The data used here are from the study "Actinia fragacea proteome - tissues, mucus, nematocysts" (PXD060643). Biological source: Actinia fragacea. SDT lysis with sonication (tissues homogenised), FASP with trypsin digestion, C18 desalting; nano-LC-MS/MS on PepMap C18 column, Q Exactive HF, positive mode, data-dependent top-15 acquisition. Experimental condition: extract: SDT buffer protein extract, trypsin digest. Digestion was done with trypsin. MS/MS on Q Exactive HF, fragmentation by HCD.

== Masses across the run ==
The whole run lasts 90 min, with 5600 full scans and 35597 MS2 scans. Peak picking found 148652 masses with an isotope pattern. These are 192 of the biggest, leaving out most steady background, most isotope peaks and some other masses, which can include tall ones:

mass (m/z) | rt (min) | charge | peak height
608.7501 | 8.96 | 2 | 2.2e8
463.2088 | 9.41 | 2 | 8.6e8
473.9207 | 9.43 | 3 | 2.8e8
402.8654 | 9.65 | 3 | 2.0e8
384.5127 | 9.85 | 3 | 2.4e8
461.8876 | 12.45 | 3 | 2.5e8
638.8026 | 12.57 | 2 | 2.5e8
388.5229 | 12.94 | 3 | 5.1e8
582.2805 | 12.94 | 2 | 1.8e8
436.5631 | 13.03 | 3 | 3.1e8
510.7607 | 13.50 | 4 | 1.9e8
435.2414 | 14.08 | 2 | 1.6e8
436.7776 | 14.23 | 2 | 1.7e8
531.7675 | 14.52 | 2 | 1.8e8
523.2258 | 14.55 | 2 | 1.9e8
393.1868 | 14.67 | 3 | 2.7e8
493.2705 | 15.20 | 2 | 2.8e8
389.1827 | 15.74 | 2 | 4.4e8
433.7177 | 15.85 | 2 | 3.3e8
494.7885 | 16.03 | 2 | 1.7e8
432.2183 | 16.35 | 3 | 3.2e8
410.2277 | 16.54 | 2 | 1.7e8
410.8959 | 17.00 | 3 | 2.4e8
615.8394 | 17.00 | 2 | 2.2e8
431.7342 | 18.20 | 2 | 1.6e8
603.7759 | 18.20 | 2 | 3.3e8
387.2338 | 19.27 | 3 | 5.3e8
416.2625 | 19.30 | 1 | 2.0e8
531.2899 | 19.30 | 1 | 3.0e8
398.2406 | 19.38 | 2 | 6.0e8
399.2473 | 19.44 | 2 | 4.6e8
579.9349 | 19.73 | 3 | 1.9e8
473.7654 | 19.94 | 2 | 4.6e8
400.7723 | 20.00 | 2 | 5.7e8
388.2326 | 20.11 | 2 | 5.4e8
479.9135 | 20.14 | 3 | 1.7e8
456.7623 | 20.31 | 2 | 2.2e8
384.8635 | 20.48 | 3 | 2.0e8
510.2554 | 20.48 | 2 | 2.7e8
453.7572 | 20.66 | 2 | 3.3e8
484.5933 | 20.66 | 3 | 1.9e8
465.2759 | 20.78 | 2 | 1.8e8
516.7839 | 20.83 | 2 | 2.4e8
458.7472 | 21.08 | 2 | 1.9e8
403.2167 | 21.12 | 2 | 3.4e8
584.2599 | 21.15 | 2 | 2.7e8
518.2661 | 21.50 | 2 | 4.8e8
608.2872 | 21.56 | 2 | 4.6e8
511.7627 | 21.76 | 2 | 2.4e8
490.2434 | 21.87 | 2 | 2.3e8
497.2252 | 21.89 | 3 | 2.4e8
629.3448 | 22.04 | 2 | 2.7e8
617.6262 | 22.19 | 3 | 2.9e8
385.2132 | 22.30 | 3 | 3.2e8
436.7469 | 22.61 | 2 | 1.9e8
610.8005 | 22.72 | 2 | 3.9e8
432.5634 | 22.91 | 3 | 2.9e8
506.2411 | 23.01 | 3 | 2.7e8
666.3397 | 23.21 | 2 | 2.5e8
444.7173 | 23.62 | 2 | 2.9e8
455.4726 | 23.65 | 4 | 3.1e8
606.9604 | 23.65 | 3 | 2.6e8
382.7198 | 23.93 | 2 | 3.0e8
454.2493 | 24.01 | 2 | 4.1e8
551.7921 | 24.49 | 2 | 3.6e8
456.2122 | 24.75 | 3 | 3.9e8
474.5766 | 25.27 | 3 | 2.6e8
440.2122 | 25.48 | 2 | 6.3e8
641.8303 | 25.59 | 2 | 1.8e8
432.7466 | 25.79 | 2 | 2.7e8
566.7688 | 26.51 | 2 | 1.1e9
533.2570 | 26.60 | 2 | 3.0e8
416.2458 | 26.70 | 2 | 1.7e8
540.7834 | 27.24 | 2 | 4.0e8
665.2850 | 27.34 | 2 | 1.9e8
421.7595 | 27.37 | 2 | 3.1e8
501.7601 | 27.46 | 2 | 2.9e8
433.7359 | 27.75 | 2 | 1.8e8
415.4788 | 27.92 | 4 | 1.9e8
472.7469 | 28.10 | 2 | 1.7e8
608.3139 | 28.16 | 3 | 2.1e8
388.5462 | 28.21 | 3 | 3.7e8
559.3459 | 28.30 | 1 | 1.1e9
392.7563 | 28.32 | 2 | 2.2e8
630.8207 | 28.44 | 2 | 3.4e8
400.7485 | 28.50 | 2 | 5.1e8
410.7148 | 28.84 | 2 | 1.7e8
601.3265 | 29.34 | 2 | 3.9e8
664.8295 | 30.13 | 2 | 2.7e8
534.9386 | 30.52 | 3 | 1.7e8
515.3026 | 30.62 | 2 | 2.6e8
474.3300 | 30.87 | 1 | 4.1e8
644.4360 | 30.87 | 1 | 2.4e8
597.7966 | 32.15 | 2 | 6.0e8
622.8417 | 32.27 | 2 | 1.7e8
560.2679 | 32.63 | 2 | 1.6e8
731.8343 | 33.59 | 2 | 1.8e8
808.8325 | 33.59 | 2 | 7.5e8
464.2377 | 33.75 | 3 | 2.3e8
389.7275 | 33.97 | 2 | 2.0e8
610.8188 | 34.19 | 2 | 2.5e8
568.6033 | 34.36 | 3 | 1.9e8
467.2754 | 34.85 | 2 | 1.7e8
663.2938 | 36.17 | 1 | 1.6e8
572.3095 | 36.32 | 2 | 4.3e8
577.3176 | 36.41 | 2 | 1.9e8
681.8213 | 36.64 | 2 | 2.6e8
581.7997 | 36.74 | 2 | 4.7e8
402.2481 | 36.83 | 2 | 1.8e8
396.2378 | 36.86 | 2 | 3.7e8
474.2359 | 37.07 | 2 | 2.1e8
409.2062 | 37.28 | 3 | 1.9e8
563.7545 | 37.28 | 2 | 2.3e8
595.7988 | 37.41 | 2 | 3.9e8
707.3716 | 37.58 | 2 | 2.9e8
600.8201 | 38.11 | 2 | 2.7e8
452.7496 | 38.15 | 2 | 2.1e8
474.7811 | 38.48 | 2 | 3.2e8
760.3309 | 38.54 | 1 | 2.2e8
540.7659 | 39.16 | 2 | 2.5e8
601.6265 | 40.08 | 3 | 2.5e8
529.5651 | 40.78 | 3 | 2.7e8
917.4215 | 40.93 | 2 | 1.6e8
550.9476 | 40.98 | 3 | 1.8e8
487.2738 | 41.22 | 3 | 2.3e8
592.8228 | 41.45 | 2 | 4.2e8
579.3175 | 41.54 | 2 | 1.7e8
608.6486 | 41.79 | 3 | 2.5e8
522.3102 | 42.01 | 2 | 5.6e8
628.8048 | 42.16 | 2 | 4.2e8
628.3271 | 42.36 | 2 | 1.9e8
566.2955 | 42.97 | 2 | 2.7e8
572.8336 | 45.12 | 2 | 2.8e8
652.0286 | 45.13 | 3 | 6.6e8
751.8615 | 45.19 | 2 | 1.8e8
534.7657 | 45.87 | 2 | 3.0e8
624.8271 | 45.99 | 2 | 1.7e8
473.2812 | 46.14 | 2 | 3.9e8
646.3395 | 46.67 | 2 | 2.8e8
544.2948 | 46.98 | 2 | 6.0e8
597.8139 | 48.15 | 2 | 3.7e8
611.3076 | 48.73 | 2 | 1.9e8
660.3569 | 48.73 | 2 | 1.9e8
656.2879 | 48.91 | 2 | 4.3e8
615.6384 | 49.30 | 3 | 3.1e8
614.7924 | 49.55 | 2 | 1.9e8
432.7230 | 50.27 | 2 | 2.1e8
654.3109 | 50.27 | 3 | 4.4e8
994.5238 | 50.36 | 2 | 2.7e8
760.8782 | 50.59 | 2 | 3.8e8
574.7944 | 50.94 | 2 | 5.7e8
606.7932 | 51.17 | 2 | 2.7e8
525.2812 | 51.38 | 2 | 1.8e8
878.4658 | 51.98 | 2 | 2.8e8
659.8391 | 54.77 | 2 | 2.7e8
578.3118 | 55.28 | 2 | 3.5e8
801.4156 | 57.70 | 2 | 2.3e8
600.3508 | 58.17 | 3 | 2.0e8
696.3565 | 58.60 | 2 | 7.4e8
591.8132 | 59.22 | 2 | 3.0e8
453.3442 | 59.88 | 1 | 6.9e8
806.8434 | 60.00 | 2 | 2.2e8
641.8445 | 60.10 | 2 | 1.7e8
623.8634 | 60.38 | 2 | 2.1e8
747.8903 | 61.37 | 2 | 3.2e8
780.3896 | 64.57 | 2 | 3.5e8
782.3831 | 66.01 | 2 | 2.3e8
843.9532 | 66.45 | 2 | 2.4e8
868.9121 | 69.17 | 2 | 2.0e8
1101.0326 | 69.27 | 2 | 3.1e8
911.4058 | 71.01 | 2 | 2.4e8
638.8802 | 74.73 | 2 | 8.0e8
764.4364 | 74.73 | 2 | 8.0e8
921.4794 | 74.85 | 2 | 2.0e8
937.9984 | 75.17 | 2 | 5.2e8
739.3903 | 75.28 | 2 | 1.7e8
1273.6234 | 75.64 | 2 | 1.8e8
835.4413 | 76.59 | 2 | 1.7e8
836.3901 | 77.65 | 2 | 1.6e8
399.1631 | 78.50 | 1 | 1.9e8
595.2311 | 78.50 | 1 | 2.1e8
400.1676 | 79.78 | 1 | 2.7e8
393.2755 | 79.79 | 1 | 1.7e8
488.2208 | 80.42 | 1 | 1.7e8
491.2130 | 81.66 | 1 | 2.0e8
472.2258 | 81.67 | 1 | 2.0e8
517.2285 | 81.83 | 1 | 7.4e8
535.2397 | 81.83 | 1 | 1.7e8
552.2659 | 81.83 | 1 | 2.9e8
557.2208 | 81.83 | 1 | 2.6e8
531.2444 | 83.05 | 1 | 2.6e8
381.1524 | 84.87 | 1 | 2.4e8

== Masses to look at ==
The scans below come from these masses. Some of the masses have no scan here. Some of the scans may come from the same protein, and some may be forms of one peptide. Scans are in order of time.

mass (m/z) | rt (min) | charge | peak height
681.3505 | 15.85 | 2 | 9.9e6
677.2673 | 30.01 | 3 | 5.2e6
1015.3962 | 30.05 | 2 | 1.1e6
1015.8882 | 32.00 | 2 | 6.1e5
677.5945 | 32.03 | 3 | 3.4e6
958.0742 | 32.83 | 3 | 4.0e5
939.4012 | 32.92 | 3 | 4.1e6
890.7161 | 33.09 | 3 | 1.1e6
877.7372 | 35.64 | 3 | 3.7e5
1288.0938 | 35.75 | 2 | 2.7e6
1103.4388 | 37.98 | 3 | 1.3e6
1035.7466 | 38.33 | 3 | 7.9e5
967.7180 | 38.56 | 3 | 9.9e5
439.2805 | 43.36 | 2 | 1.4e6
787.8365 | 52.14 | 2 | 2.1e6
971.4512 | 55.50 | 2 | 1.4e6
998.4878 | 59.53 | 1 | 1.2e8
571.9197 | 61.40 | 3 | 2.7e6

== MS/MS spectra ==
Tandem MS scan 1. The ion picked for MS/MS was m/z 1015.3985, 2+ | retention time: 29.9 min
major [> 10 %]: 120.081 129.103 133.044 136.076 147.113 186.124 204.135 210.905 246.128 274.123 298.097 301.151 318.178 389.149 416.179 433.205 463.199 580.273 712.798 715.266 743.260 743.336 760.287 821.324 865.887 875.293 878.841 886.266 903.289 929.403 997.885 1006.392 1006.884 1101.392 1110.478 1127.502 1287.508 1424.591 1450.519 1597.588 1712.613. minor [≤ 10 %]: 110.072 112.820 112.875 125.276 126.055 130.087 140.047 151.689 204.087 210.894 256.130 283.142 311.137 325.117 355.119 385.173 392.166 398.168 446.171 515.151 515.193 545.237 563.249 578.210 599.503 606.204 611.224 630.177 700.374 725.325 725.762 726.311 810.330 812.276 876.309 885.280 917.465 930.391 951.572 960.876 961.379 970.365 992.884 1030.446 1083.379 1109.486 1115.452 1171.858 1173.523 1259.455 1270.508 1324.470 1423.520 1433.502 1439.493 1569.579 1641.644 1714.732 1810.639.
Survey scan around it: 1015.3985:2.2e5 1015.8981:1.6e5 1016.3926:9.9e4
ID: C[Carbamidomethyl]LDGC[Carbamidomethyl]HC[Carbamidomethyl]PTGEYFDNGK 99%
Peak labels: 110.072 (immonium H), 120.081 (immonium F), 129.103 (y1-H2O), 130.087 (y1-NH3), 133.044 (a1), 136.076 (immonium Y), 147.113 (y1), 186.124 (y2-H2O), 204.135 (y2), 246.128 (a2), 256.130 (int. PTG), 274.123 (b2), 283.142 (int. YF-CO), 298.097 (int. C[Carbamidomethyl]H), 301.151 (y3-NH3), 311.137 (int. YF), 318.178 (y3), 355.119 (int. GC[Carbamidomethyl]H), 385.173 (int. PTGE), 389.149 (b3), 416.179 (y4-NH3), 433.205 (y4), 446.171 (b4), 515.151 (int. GC[Carbamidomethyl]HC[Carbamidomethyl]), 563.249 (y5-NH3), 578.210 (a5), 580.273 (y5), 606.204 (b5), 712.798 (y12^2), 715.266 (a6), 725.325 (y6-H2O), 725.762 (b12^2), 726.311 (y6-NH3), 743.260 (b6), 743.336 (y6), 821.324 (y14^2), 875.293 (a7), 878.841 (y15^2), 885.280 (b7-H2O), 903.289 (b7), 929.403 (y8), 1006.392 (parent-H2O^2), 1006.884 (parent-NH3^2), 1030.446 (y9), 1083.379 (b9-H2O), 1101.392 (b9), 1109.486 (y10-H2O), 1110.478 (y10-NH3), 1127.502 (y10), 1270.508 (y11-NH3), 1424.591 (y12), 1450.519 (b12), 1597.588 (b13), 1641.644 (y14), 1712.613 (b14)

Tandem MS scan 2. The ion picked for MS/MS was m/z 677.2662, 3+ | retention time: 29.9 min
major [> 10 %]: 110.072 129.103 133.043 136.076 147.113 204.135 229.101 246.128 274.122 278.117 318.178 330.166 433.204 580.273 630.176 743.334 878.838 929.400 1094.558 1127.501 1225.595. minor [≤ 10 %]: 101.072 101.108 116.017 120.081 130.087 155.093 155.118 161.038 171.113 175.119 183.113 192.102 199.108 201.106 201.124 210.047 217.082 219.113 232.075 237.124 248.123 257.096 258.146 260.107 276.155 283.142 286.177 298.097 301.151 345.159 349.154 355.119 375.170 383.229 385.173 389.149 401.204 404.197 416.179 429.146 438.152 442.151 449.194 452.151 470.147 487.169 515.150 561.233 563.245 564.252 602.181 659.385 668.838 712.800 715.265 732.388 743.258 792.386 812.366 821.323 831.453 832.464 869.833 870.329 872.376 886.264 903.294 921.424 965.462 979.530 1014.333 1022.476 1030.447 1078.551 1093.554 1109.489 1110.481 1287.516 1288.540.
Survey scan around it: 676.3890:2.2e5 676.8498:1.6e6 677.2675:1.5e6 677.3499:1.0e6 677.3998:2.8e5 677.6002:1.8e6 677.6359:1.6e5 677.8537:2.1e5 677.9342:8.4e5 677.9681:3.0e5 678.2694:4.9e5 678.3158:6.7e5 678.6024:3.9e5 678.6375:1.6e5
Same neutral mass as scan 1, in a different charge state and at about the same time. Recurring here: that scan's y5, y6, y8, y9, y10, y12^2, y14^2 and y15^2.
ID: C[Carbamidomethyl]LDGC[Carbamidomethyl]HC[Carbamidomethyl]PTGEYFDNGK 99%
Peak labels: 101.108 (immonium K), 110.072 (immonium H), 120.081 (immonium F), 129.103 (y1-H2O), 130.087 (y1-NH3), 133.043 (a1), 136.076 (immonium Y), 147.113 (y1), 171.113 (int. PT-CO), 199.108 (int. PT), 204.135 (y2), 246.128 (a2), 274.122 (b2), 298.097 (int. C[Carbamidomethyl]H), 301.151 (y3-NH3), 318.178 (y3), 355.119 (int. GC[Carbamidomethyl]H), 385.173 (int. PTGE), 389.149 (b3), 416.179 (y4-NH3), 433.204 (y4), 452.151 (b7^2), 470.147 (int. DGC[Carbamidomethyl]H), 515.150 (int. GC[Carbamidomethyl]HC[Carbamidomethyl]), 563.245 (y5-NH3), 564.252 (y10^2), 580.273 (y5), 712.800 (y12^2), 715.265 (a6), 743.258 (b6), 743.334 (y6), 821.323 (y14^2), 869.833 (y15-H2O^2), 870.329 (y15-NH3^2), 872.376 (y7), 878.838 (y15^2), 903.294 (b7), 929.400 (y8), 1030.447 (y9), 1109.489 (y10-H2O), 1110.481 (y10-NH3), 1127.501 (y10), 1287.516 (y11)

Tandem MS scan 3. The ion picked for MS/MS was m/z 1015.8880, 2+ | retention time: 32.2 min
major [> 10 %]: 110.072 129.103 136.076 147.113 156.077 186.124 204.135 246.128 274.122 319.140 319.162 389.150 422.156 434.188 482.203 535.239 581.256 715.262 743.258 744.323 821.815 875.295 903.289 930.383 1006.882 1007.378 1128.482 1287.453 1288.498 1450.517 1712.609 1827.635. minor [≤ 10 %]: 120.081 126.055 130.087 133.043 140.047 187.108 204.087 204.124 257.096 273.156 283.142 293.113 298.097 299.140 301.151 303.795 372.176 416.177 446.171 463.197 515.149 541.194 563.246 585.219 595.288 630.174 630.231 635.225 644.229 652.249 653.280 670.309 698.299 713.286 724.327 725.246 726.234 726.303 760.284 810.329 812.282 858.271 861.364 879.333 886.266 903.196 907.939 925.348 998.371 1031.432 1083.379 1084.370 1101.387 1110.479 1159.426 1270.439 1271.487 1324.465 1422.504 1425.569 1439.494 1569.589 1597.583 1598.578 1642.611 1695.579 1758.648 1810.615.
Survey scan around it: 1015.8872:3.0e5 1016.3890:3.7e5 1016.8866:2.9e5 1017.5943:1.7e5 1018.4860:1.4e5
Compared with scan 1, this peptide measures about 0.98 Da heavier. Recurring here: scan 1's b6, b7, b9, b12, b13, b14, y1 and y2. Shifted by that mass: scan 1's y3 to 319.162, y4 to 434.188, y5 to 581.256, y6 to 744.323, y8 to 930.383.
ID: C[Carbamidomethyl]LDGC[Carbamidomethyl]HC[Carbamidomethyl]PTGEYFDN[Deamidated]GK 99%
Peak labels: 110.072 (immonium H), 120.081 (immonium F), 129.103 (y1-H2O), 130.087 (y1-NH3), 133.043 (a1), 136.076 (immonium Y), 147.113 (y1), 186.124 (y2-H2O), 187.108 (y2-NH3), 204.135 (y2), 246.128 (a2), 274.122 (b2), 293.113 (int. EY), 298.097 (int. C[Carbamidomethyl]H), 301.151 (y3-H2O), 319.162 (y3), 389.150 (b3), 416.177 (y4-H2O), 434.188 (y4), 446.171 (b4), 515.149 (int. GC[Carbamidomethyl]HC[Carbamidomethyl]), 541.194 (int. YFDN[Deamidated]), 563.246 (y5-H2O), 581.256 (y5), 635.225 (b11-H2O^2), 644.229 (b11^2), 713.286 (y12^2), 715.262 (a6), 725.246 (b6-H2O), 726.303 (y6-H2O), 743.258 (b6), 744.323 (y6), 821.815 (y14^2), 875.295 (a7), 879.333 (y15^2), 903.289 (b7), 930.383 (y8), 1006.882 (parent-H2O^2), 1007.378 (parent-NH3^2), 1031.432 (y9), 1083.379 (b9-H2O), 1101.387 (b9), 1110.479 (y10-H2O), 1128.482 (y10), 1271.487 (y11-NH3), 1287.453 (b11), 1288.498 (y11), 1425.569 (y12), 1450.517 (b12), 1569.589 (a13), 1597.583 (b13), 1598.578 (b13 iso1), 1642.611 (y14), 1712.609 (b14), 1810.615 (b15-NH3), 1827.635 (b15)

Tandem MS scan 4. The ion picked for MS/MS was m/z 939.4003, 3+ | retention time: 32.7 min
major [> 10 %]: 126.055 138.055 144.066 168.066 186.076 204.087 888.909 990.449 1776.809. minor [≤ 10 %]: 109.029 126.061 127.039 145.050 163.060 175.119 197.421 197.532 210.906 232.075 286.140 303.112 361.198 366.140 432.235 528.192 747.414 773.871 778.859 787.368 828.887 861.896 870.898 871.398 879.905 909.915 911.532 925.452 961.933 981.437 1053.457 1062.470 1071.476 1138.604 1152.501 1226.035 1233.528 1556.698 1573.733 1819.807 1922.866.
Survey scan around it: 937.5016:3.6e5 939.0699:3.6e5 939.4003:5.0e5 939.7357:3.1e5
ID: AC[Carbamidomethyl]AWSHN[Glycan:HexNAc3Hex3Fuc1]TTLAWR via the M+1 peak 90%
Peak labels: 138.055 (HexNAc fragment), 144.066 (HexNAc fragment), 168.066 (HexNAc-2H2O), 175.119 (y1), 186.076 (HexNAc-H2O), 204.087 (HexNAc), 232.075 (b2), 303.112 (b3), 361.198 (y2), 366.140 (HexHexNAc), 432.235 (y3), 528.192 (Hex2HexNAc), 747.414 (y6), 787.368 (Y0^2), 888.909 (Y1^2), 961.933 (Y1+Fuc^2), 990.449 (Y2^2), 1071.476 (Y3^2), 1152.501 (Y4^2), 1233.528 (Y5^2), 1573.733 (Y0), 1776.809 (Y1), 1922.866 (Y1+Fuc)

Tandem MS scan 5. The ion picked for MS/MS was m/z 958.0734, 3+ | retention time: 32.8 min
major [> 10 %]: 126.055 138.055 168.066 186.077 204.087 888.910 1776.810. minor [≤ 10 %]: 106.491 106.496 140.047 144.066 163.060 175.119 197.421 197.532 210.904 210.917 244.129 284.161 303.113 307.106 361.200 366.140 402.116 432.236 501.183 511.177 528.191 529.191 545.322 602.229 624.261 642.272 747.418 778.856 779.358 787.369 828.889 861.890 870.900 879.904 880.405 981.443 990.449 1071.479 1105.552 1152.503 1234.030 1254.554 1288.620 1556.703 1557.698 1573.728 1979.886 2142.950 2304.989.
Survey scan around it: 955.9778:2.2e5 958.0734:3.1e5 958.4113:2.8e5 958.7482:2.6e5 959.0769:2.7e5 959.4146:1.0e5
ID: AC[Carbamidomethyl]AWSHN[Glycan:HexNAc4Hex3]TTLAWR 90%
Peak labels: 138.055 (HexNAc fragment), 144.066 (HexNAc fragment), 168.066 (HexNAc-2H2O), 175.119 (y1), 186.077 (HexNAc-H2O), 204.087 (HexNAc), 303.113 (b3), 361.200 (y2), 366.140 (HexHexNAc), 432.236 (y3), 528.191 (Hex2HexNAc), 545.322 (y4), 747.418 (y6), 787.369 (Y0^2), 888.910 (Y1^2), 990.449 (Y2^2), 1071.479 (Y3^2), 1152.503 (Y4^2), 1573.728 (Y0), 1776.810 (Y1), 1979.886 (Y2)

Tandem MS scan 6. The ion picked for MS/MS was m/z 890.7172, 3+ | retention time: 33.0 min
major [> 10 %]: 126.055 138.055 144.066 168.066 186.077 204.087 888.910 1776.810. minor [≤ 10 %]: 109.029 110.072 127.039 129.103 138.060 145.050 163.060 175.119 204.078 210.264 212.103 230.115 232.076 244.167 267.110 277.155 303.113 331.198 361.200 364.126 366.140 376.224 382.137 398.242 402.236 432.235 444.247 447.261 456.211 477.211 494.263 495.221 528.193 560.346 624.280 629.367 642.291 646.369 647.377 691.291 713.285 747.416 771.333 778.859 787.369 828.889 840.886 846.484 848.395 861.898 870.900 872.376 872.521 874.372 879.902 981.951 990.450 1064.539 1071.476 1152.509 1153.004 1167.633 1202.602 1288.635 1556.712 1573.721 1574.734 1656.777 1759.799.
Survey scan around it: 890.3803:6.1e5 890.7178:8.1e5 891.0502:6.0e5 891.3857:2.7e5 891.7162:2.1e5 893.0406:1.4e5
ID: AC[Carbamidomethyl]AWSHN[Glycan:HexNAc3Hex3]TTLAWR via the M+1 peak 90%
Peak labels: 110.072 (immonium H), 138.055 (HexNAc fragment), 144.066 (HexNAc fragment), 168.066 (HexNAc-2H2O), 175.119 (y1), 186.077 (HexNAc-H2O), 204.078 (a2), 204.087 (HexNAc), 232.076 (b2), 303.113 (b3), 361.200 (y2), 366.140 (HexHexNAc), 432.235 (y3), 528.193 (Hex2HexNAc), 646.369 (y5), 647.377 (y5 iso1), 713.285 (b6), 747.416 (y6), 787.369 (Y0^2), 888.910 (Y1^2), 990.450 (Y2^2), 1071.476 (Y3^2), 1152.509 (Y4^2), 1153.004 (Y4^2 iso1), 1776.810 (Y1)

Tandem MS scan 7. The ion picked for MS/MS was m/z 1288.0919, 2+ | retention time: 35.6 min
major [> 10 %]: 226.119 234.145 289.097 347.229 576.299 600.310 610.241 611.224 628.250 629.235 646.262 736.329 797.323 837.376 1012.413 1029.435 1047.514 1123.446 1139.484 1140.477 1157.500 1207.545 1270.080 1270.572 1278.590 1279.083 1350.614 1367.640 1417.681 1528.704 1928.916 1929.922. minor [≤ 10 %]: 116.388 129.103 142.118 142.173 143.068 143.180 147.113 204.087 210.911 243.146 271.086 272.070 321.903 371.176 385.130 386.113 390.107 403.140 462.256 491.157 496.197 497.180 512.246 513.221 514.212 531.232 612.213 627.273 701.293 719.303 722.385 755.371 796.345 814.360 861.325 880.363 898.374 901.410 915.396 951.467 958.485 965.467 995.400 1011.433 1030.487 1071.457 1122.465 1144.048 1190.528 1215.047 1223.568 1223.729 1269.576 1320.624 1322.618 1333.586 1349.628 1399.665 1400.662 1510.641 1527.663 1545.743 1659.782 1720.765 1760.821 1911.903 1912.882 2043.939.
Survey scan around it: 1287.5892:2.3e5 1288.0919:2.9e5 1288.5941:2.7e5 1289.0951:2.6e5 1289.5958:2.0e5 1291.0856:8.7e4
ID: QC[Carbamidomethyl]NKDPATNQPIC[Carbamidomethyl]PLTC[Carbamidomethyl]NDLSK via the M+1 peak 99%
Peak labels: 129.103 (y1-H2O), 147.113 (y1), 226.119 (int. QP), 234.145 (y2), 243.146 (int. NK), 271.086 (b2-H2O), 272.070 (b2-NH3), 289.097 (b2), 347.229 (y3), 371.176 (int. PIC[Carbamidomethyl]), 385.130 (b3-H2O), 386.113 (b3-NH3), 390.107 (int. C[Carbamidomethyl]ND), 403.140 (b3), 462.256 (y4), 491.157 (int. TC[Carbamidomethyl]ND), 512.246 (int. PATNQ), 513.221 (b4-H2O), 514.212 (b4-NH3), 531.232 (b4), 576.299 (y5), 628.250 (b5-H2O), 629.235 (b5-NH3), 646.262 (b5), 701.293 (int. PLTC[Carbamidomethyl]ND), 719.303 (y6-NH3), 736.329 (y6), 796.345 (b7-H2O), 797.323 (b7-NH3), 814.360 (b7), 837.376 (y7), 898.374 (b8-NH3), 915.396 (b8), 1011.433 (b9-H2O), 1012.413 (b9-NH3), 1029.435 (b9), 1030.487 (y9-NH3), 1047.514 (y9), 1139.484 (b10-H2O), 1140.477 (b10-NH3), 1157.500 (b10), 1190.528 (y10-NH3), 1207.545 (y10), 1215.047 (y21-NH3^2), 1223.568 (y21^2), 1278.590 (parent-H2O^2), 1279.083 (parent-NH3^2), 1320.624 (y11), 1349.628 (b12-H2O), 1350.614 (b12-NH3), 1367.640 (b12), 1399.665 (y12-H2O), 1400.662 (y12-NH3), 1417.681 (y12), 1510.641 (b13-NH3), 1527.663 (b13), 1528.704 (y13-NH3), 1545.743 (y13), 1659.782 (y14), 1720.765 (b15-NH3), 1760.821 (y15), 1911.903 (y17-NH3), 1928.916 (y17), 1929.922 (y17 iso1), 2043.939 (y18)

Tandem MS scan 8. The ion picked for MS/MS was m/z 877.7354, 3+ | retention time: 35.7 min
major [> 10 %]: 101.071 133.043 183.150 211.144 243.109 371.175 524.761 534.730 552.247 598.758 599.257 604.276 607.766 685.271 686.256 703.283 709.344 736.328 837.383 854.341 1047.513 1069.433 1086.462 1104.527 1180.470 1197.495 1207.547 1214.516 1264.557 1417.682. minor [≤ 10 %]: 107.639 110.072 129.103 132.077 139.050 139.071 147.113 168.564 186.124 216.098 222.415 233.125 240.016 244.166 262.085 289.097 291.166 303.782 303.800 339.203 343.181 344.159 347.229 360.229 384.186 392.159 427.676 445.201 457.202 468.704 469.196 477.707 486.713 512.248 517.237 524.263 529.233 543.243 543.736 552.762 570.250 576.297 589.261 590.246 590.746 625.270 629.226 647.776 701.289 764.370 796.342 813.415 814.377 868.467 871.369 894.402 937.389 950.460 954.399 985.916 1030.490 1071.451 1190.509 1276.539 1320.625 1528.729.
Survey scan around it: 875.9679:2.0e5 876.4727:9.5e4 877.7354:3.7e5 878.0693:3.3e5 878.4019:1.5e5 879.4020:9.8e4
ID: QC[Carbamidomethyl]NK[Carbamidomethyl]DPATNQPIC[Carbamidomethyl]PLTC[Carbamidomethyl]NDLSK 70% or other 30%
Peak labels: 101.071 (a1), 129.103 (y1-H2O), 133.043 (immonium C(cam)), 147.113 (y1), 183.150 (int. PI-CO), 211.144 (int. PI), 216.098 (int. TN), 243.109 (int. NQ), 262.085 (int. TC[Carbamidomethyl]), 289.097 (b2), 339.203 (int. QPI), 344.159 (int. TNQ), 347.229 (y3), 371.175 (int. PIC[Carbamidomethyl]), 384.186 (int. PATN), 392.159 (b6-NH3^2), 427.676 (b7-NH3^2), 477.707 (b8-H2O^2), 486.713 (b8^2), 512.248 (int. NK[Carbamidomethyl]DP), 524.263 (y9^2), 524.761 (y9^2 iso1), 534.730 (b9-H2O^2), 543.736 (b9^2), 570.250 (b4-H2O), 576.297 (y5), 598.758 (b10-H2O^2), 599.257 (b10-NH3^2), 604.276 (y10^2), 607.766 (b10^2), 647.776 (b11-NH3^2), 685.271 (b5-H2O), 686.256 (b5-NH3), 701.289 (int. PLTC[Carbamidomethyl]ND), 703.283 (b5), 709.344 (y12^2), 736.328 (y6), 764.370 (y13-H2O^2), 837.383 (y7), 854.341 (b7-NH3), 871.369 (b7), 950.460 (y8), 1030.490 (y9-NH3), 1047.513 (y9), 1069.433 (b9-NH3), 1086.462 (b9), 1190.509 (y10-NH3), 1197.495 (b10-NH3), 1207.547 (y10), 1214.516 (b10), 1320.625 (y11), 1417.682 (y12)

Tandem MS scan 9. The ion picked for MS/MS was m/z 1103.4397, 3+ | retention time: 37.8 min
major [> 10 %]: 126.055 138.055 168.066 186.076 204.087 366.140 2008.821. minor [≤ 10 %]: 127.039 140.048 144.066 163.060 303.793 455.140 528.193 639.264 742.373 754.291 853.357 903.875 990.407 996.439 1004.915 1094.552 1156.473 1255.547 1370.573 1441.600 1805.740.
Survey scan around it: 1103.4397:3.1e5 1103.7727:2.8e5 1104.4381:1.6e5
ID: YMC[Carbamidomethyl]IADVC[Carbamidomethyl]AC[Carbamidomethyl]N[Glycan:HexNAc5Hex3]TTAR via the M+1 peak 90%
Peak labels: 138.055 (HexNAc fragment), 144.066 (HexNAc fragment), 168.066 (HexNAc-2H2O), 186.076 (HexNAc-H2O), 204.087 (HexNAc), 366.140 (HexHexNAc), 455.140 (b3), 528.193 (Hex2HexNAc), 639.264 (b5), 754.291 (b6), 853.357 (b7), 1004.915 (Y1^2), 1805.740 (Y0), 2008.821 (Y1)

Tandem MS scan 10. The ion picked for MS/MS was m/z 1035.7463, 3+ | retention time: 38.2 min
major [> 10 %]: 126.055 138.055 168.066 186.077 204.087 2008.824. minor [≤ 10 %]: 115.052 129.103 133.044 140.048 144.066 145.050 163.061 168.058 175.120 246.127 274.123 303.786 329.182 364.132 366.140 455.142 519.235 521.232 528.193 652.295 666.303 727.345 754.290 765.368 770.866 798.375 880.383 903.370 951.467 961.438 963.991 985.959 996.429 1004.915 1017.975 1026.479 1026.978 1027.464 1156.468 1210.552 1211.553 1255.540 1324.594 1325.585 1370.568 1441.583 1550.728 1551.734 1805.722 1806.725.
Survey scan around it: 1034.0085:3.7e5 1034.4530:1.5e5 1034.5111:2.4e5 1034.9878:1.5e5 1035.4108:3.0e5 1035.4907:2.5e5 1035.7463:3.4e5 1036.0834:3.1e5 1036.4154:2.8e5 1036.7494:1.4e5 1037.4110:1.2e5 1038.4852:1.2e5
ID: YMC[Carbamidomethyl]IADVC[Carbamidomethyl]AC[Carbamidomethyl]N[Glycan:HexNAc4Hex3]TTAR via the M+1 peak 90%
Peak labels: 133.044 (immonium C(cam)), 138.055 (HexNAc fragment), 144.066 (HexNAc fragment), 168.066 (HexNAc-2H2O), 175.120 (y1), 186.077 (HexNAc-H2O), 204.087 (HexNAc), 246.127 (int. C[Carbamidomethyl]I-CO), 274.123 (int. C[Carbamidomethyl]I), 366.140 (HexHexNAc), 455.142 (b3), 528.193 (Hex2HexNAc), 754.290 (b6), 903.370 (Y0^2), 1004.915 (Y1^2), 1805.722 (Y0), 1806.725 (Y0 iso1), 2008.824 (Y1)

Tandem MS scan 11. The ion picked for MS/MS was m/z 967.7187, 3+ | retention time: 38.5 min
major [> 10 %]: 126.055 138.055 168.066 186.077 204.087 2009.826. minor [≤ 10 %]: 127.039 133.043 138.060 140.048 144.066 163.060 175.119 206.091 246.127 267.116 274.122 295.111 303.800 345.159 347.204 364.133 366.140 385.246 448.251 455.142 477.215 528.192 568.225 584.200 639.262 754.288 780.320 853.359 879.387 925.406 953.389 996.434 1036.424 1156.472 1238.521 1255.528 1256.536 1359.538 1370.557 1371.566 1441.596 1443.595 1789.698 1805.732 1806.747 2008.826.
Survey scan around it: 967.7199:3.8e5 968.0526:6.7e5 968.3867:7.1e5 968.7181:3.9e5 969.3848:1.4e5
ID: YMC[Carbamidomethyl]IADVC[Carbamidomethyl]AC[Carbamidomethyl]N[Glycan:HexNAc3Hex3]TTAR 90%
Peak labels: 133.043 (immonium C(cam)), 138.055 (HexNAc fragment), 144.066 (HexNAc fragment), 168.066 (HexNAc-2H2O), 175.119 (y1), 186.077 (HexNAc-H2O), 204.087 (HexNAc), 246.127 (int. C[Carbamidomethyl]I-CO), 267.116 (a2), 274.122 (int. C[Carbamidomethyl]I), 295.111 (b2), 345.159 (int. C[Carbamidomethyl]IA), 347.204 (y3), 366.140 (HexHexNAc), 448.251 (y4), 455.142 (b3), 528.192 (Hex2HexNAc), 568.225 (b4), 639.262 (b5), 754.288 (b6), 853.359 (b7), 953.389 (y8), 1238.521 (y11), 1805.732 (Y0), 1806.747 (Y0 iso1), 2008.826 (Y1), 2009.826 (Y1 iso1)

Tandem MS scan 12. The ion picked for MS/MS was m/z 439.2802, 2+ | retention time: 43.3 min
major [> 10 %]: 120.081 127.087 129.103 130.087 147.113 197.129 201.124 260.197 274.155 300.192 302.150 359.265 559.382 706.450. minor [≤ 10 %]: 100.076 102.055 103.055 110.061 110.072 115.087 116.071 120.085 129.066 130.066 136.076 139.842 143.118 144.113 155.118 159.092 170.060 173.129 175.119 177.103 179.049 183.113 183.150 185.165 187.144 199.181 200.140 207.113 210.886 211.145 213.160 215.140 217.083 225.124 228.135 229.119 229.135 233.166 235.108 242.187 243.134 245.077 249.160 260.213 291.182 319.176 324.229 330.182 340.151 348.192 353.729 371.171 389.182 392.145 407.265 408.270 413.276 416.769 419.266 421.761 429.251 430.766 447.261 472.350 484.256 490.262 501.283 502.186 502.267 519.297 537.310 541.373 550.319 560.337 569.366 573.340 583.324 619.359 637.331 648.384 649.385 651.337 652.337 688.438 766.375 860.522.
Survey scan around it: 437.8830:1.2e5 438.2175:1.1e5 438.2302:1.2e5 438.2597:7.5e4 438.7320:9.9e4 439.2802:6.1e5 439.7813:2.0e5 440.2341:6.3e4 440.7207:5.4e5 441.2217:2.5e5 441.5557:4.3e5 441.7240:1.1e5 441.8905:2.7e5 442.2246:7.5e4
ID: [Carbamyl]-KFSIVLK 90%
Peak labels: 120.081 (immonium F), 129.103 (y1-H2O), 130.087 (y1-NH3), 144.113 (a1), 147.113 (y1), 173.129 (int. SI-CO), 183.113 (int. SI-H2O), 185.165 (int. IV-CO), 201.124 (int. SI), 207.113 (int. FS-CO), 213.160 (int. IV), 235.108 (int. FS), 242.187 (y2-H2O), 260.197 (y2), 291.182 (a2), 300.192 (int. SIV), 302.150 (b2-NH3), 319.176 (b2), 330.182 (int. FSI-H2O), 348.192 (int. FSI), 353.729 (y6^2), 359.265 (y3), 389.182 (b3-NH3), 413.276 (int. SIVL), 430.766 (parent-NH3^2), 447.261 (int. FSIV), 472.350 (y4), 501.283 (b4-H2O), 502.267 (b4-NH3), 519.297 (b4), 541.373 (y5-H2O), 559.382 (y5), 688.438 (y6-H2O), 706.450 (y6)

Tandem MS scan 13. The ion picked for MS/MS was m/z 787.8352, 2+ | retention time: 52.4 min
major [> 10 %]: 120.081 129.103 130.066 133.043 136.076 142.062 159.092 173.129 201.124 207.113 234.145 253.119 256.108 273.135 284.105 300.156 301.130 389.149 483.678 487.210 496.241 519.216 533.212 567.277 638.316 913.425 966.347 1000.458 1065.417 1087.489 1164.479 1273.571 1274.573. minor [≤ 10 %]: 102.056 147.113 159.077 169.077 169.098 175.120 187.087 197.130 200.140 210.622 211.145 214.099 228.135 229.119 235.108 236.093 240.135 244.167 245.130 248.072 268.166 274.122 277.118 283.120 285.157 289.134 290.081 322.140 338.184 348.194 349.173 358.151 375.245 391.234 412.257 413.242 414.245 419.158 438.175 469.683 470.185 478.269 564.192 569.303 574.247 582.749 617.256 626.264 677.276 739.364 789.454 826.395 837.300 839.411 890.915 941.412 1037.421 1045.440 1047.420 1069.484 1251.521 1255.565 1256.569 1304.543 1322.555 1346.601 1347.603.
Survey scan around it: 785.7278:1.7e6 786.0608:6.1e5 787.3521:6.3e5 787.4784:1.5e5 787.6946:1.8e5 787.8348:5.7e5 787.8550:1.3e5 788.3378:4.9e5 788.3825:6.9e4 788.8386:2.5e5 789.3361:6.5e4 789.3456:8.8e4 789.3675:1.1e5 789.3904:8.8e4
ID: C[Carbamidomethyl]KDC[Carbamidomethyl]LC[Carbamidomethyl]EVVSAYA 99%
Peak labels: 102.056 (immonium E), 133.043 (a1), 136.076 (immonium Y), 235.108 (y2-H2O), 253.119 (y2), 289.134 (b2), 322.140 (int. SAY), 389.149 (int. DC[Carbamidomethyl]L), 419.158 (b6^2), 483.678 (b7^2), 533.212 (b8^2), 564.192 (b4), 582.749 (b9^2), 617.256 (b10-H2O^2), 626.264 (b10^2), 677.276 (b5), 837.300 (b6), 966.347 (b7), 1037.421 (a8), 1065.417 (b8), 1164.479 (b9), 1251.521 (b10), 1304.543 (b11-H2O), 1322.555 (b11)

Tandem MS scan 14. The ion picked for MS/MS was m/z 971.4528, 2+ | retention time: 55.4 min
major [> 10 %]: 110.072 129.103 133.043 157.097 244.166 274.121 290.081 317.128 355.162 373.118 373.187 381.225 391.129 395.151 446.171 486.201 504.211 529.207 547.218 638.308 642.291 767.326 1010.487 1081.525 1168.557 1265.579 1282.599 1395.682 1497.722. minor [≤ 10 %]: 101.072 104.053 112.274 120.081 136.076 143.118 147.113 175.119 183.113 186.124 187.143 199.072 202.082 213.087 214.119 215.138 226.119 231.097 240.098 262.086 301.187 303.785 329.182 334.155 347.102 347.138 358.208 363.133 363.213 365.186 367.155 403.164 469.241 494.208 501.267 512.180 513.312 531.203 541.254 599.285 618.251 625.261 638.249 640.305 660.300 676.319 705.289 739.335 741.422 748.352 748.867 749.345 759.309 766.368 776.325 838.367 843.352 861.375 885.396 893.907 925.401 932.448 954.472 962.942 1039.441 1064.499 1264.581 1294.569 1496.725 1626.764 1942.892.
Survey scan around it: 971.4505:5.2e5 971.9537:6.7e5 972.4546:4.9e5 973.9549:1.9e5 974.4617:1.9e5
ID: [Carbamyl]-IC[Carbamidomethyl]ETINSAPFQPC[Carbamidomethyl]HPK 90%
Peak labels: 101.072 (immonium Q), 110.072 (immonium H), 120.081 (immonium F), 129.103 (a1), 133.043 (immonium C(cam)), 147.113 (y1), 157.097 (b1), 187.143 (int. TI-CO), 202.082 (int. NS), 213.087 (int. ET-H2O), 215.138 (int. TI), 226.119 (int. QP), 231.097 (int. ET), 244.166 (y2), 262.086 (int. C[Carbamidomethyl]E-CO), 290.081 (int. C[Carbamidomethyl]E), 317.128 (b2), 329.182 (int. TIN), 363.213 (y3-H2O), 373.118 (int. C[Carbamidomethyl]ET-H2O), 373.187 (int. PFQ), 381.225 (y3), 391.129 (int. C[Carbamidomethyl]ET), 395.151 (int. PC[Carbamidomethyl]H), 446.171 (b3), 504.211 (int. C[Carbamidomethyl]ETI), 529.207 (b4-H2O), 541.254 (y4), 547.218 (b4), 638.308 (y5), 642.291 (b5-H2O), 660.300 (b5), 748.867 (y13^2), 749.345 (y6-NH3), 766.368 (y6), 767.326 (int. PFQPC[Carbamidomethyl]H), 861.375 (b7), 962.942 (parent-NH3^2), 1010.487 (y8), 1064.499 (y9-NH3), 1081.525 (y9), 1168.557 (y10), 1264.581 (y11-H2O), 1265.579 (y11-NH3), 1282.599 (y11), 1395.682 (y12), 1496.725 (y13), 1497.722 (y13 iso1)

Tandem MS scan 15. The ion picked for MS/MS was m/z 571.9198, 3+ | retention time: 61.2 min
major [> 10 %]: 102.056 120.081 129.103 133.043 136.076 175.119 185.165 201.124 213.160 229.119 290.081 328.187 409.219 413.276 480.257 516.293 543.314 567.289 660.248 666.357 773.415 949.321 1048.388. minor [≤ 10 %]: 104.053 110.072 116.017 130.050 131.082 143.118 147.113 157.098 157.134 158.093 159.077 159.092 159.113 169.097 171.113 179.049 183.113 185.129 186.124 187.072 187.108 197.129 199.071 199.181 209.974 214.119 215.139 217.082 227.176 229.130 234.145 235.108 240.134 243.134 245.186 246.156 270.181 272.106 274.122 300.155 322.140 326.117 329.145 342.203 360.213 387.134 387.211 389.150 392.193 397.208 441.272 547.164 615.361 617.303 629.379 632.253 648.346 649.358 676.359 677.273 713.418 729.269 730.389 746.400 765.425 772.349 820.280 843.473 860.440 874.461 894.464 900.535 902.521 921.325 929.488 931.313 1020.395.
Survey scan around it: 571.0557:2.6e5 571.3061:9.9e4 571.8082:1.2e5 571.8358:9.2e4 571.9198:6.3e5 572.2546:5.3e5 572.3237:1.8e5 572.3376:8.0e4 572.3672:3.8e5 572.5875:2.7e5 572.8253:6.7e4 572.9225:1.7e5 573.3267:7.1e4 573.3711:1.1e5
ID: C[Pyro-carbamidomethyl]KDC[Carbamidomethyl]LC[Carbamidomethyl]EVVSAYAR 75% or other 25%
Peak labels: 102.056 (immonium E), 116.017 (a1), 133.043 (immonium C(cam)), 136.076 (immonium Y), 158.093 (y1-NH3), 175.119 (y1), 229.130 (y2-NH3), 246.156 (y2), 272.106 (b2), 322.140 (int. SAY), 328.187 (int. EVV), 387.134 (b3), 389.150 (int. DC[Carbamidomethyl]L), 392.193 (y3-NH3), 409.219 (y3), 480.257 (y4), 547.164 (b4), 567.289 (y5), 632.253 (a5), 648.346 (y6-H2O), 660.248 (b5), 666.357 (y6), 765.425 (y7), 820.280 (b6), 894.464 (y8), 921.325 (a7), 931.313 (b7-H2O), 949.321 (b7), 1020.395 (a8), 1048.388 (b8)

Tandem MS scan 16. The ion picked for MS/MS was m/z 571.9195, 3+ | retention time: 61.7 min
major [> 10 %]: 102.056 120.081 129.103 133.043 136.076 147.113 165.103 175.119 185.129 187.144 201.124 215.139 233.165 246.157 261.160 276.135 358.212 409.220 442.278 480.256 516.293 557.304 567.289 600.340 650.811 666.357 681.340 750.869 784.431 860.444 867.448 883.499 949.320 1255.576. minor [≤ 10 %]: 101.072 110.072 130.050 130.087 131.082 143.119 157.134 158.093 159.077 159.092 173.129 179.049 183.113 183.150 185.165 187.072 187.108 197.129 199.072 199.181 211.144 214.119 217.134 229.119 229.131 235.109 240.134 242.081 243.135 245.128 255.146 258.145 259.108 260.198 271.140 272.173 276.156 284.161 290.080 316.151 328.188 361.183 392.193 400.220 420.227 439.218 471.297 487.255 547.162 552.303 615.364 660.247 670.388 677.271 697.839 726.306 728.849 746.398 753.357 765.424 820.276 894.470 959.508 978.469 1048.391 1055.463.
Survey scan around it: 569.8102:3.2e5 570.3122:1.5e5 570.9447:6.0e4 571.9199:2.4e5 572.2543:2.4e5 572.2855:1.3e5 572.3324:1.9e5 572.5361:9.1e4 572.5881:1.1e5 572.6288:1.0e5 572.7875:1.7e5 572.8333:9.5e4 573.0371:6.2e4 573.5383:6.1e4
ID: C[Pyro-carbamidomethyl]KDC[Carbamidomethyl]LC[Carbamidomethyl]EVVSAYAR 70% or other 30%
Peak labels: 102.056 (immonium E), 133.043 (immonium C(cam)), 136.076 (immonium Y), 158.093 (y1-NH3), 175.119 (y1), 229.131 (y2-NH3), 240.134 (int. VSA-H2O), 246.157 (y2), 258.145 (int. VSA), 328.188 (int. EVV), 392.193 (y3-NH3), 409.220 (y3), 480.256 (y4), 547.162 (b4), 567.289 (y5), 660.247 (b5), 666.357 (y6), 765.424 (y7), 820.276 (b6), 894.470 (y8), 949.320 (b7), 1048.391 (b8)

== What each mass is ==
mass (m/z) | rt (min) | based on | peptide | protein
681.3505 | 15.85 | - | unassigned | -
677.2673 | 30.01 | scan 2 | C[Carbamidomethyl]LDGC[Carbamidomethyl]HC[Carbamidomethyl]PTGEYFDNGK | Mucin-5AC-like (A0A6P8HLS4)
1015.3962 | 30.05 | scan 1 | C[Carbamidomethyl]LDGC[Carbamidomethyl]HC[Carbamidomethyl]PTGEYFDNGK | Mucin-5AC-like (A0A6P8HLS4)
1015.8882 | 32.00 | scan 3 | C[Carbamidomethyl]LDGC[Carbamidomethyl]HC[Carbamidomethyl]PTGEYFDN[Deamidated]GK | Mucin-5AC-like (A0A6P8HLS4)
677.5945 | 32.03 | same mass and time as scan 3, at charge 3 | C[Carbamidomethyl]LDGC[Carbamidomethyl]HC[Carbamidomethyl]PTGEYFDN[Deamidated]GK | Mucin-5AC-like (A0A6P8HLS4)
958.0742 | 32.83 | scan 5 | AC[Carbamidomethyl]AWSHN[Glycan:HexNAc4Hex3]TTLAWR | Mucin-5AC-like (A0A6P8HLS4)
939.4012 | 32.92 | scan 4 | AC[Carbamidomethyl]AWSHN[Glycan:HexNAc3Hex3Fuc1]TTLAWR via the M+1 peak | Mucin-5AC-like (A0A6P8HLS4)
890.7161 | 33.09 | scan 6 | AC[Carbamidomethyl]AWSHN[Glycan:HexNAc3Hex3]TTLAWR via the M+1 peak | Mucin-5AC-like (A0A6P8HLS4)
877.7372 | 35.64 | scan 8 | QC[Carbamidomethyl]NK[Carbamidomethyl]DPATNQPIC[Carbamidomethyl]PLTC[Carbamidomethyl]NDLSK (uncertain) | Mucin-5AC-like (A0A6P8HLS4), if the peptide is right
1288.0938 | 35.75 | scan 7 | QC[Carbamidomethyl]NKDPATNQPIC[Carbamidomethyl]PLTC[Carbamidomethyl]NDLSK via the M+1 peak | Mucin-5AC-like (A0A6P8HLS4)
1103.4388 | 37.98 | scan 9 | YMC[Carbamidomethyl]IADVC[Carbamidomethyl]AC[Carbamidomethyl]N[Glycan:HexNAc5Hex3]TTAR via the M+1 peak | Mucin-5AC-like (A0A6P8HLS4)
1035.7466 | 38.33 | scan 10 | YMC[Carbamidomethyl]IADVC[Carbamidomethyl]AC[Carbamidomethyl]N[Glycan:HexNAc4Hex3]TTAR via the M+1 peak | Mucin-5AC-like (A0A6P8HLS4)
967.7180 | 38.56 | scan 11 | YMC[Carbamidomethyl]IADVC[Carbamidomethyl]AC[Carbamidomethyl]N[Glycan:HexNAc3Hex3]TTAR | Mucin-5AC-like (A0A6P8HLS4)
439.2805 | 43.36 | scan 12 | [Carbamyl]-KFSIVLK | Mucin-5AC-like (A0A6P8HLS4)
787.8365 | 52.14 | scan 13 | C[Carbamidomethyl]KDC[Carbamidomethyl]LC[Carbamidomethyl]EVVSAYA | Mucin-5AC-like (A0A6P8HLS4)
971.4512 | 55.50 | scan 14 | [Carbamyl]-IC[Carbamidomethyl]ETINSAPFQPC[Carbamidomethyl]HPK | Mucin-5AC-like (A0A6P8HLS4)
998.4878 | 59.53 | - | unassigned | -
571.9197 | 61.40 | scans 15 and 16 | C[Pyro-carbamidomethyl]KDC[Carbamidomethyl]LC[Carbamidomethyl]EVVSAYAR (uncertain) | Mucin-5AC-like (A0A6P8HLS4), if the peptide is right

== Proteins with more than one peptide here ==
- Scans 1, 2, 3, 4, 5, 6, 7, 9, 10, 11, 12, 13 and 14: 7 peptides of Mucin-5AC-like (LOC116293413, A0A6P8HLS4, Actinia tenebrosa). These scans cover residues 752-767, 775-789, 803-815, 855-871, 957-963, 1160-1172 and 1206-1227 of its 1848 residues. Scans 8, 15 and 16 may belong here too.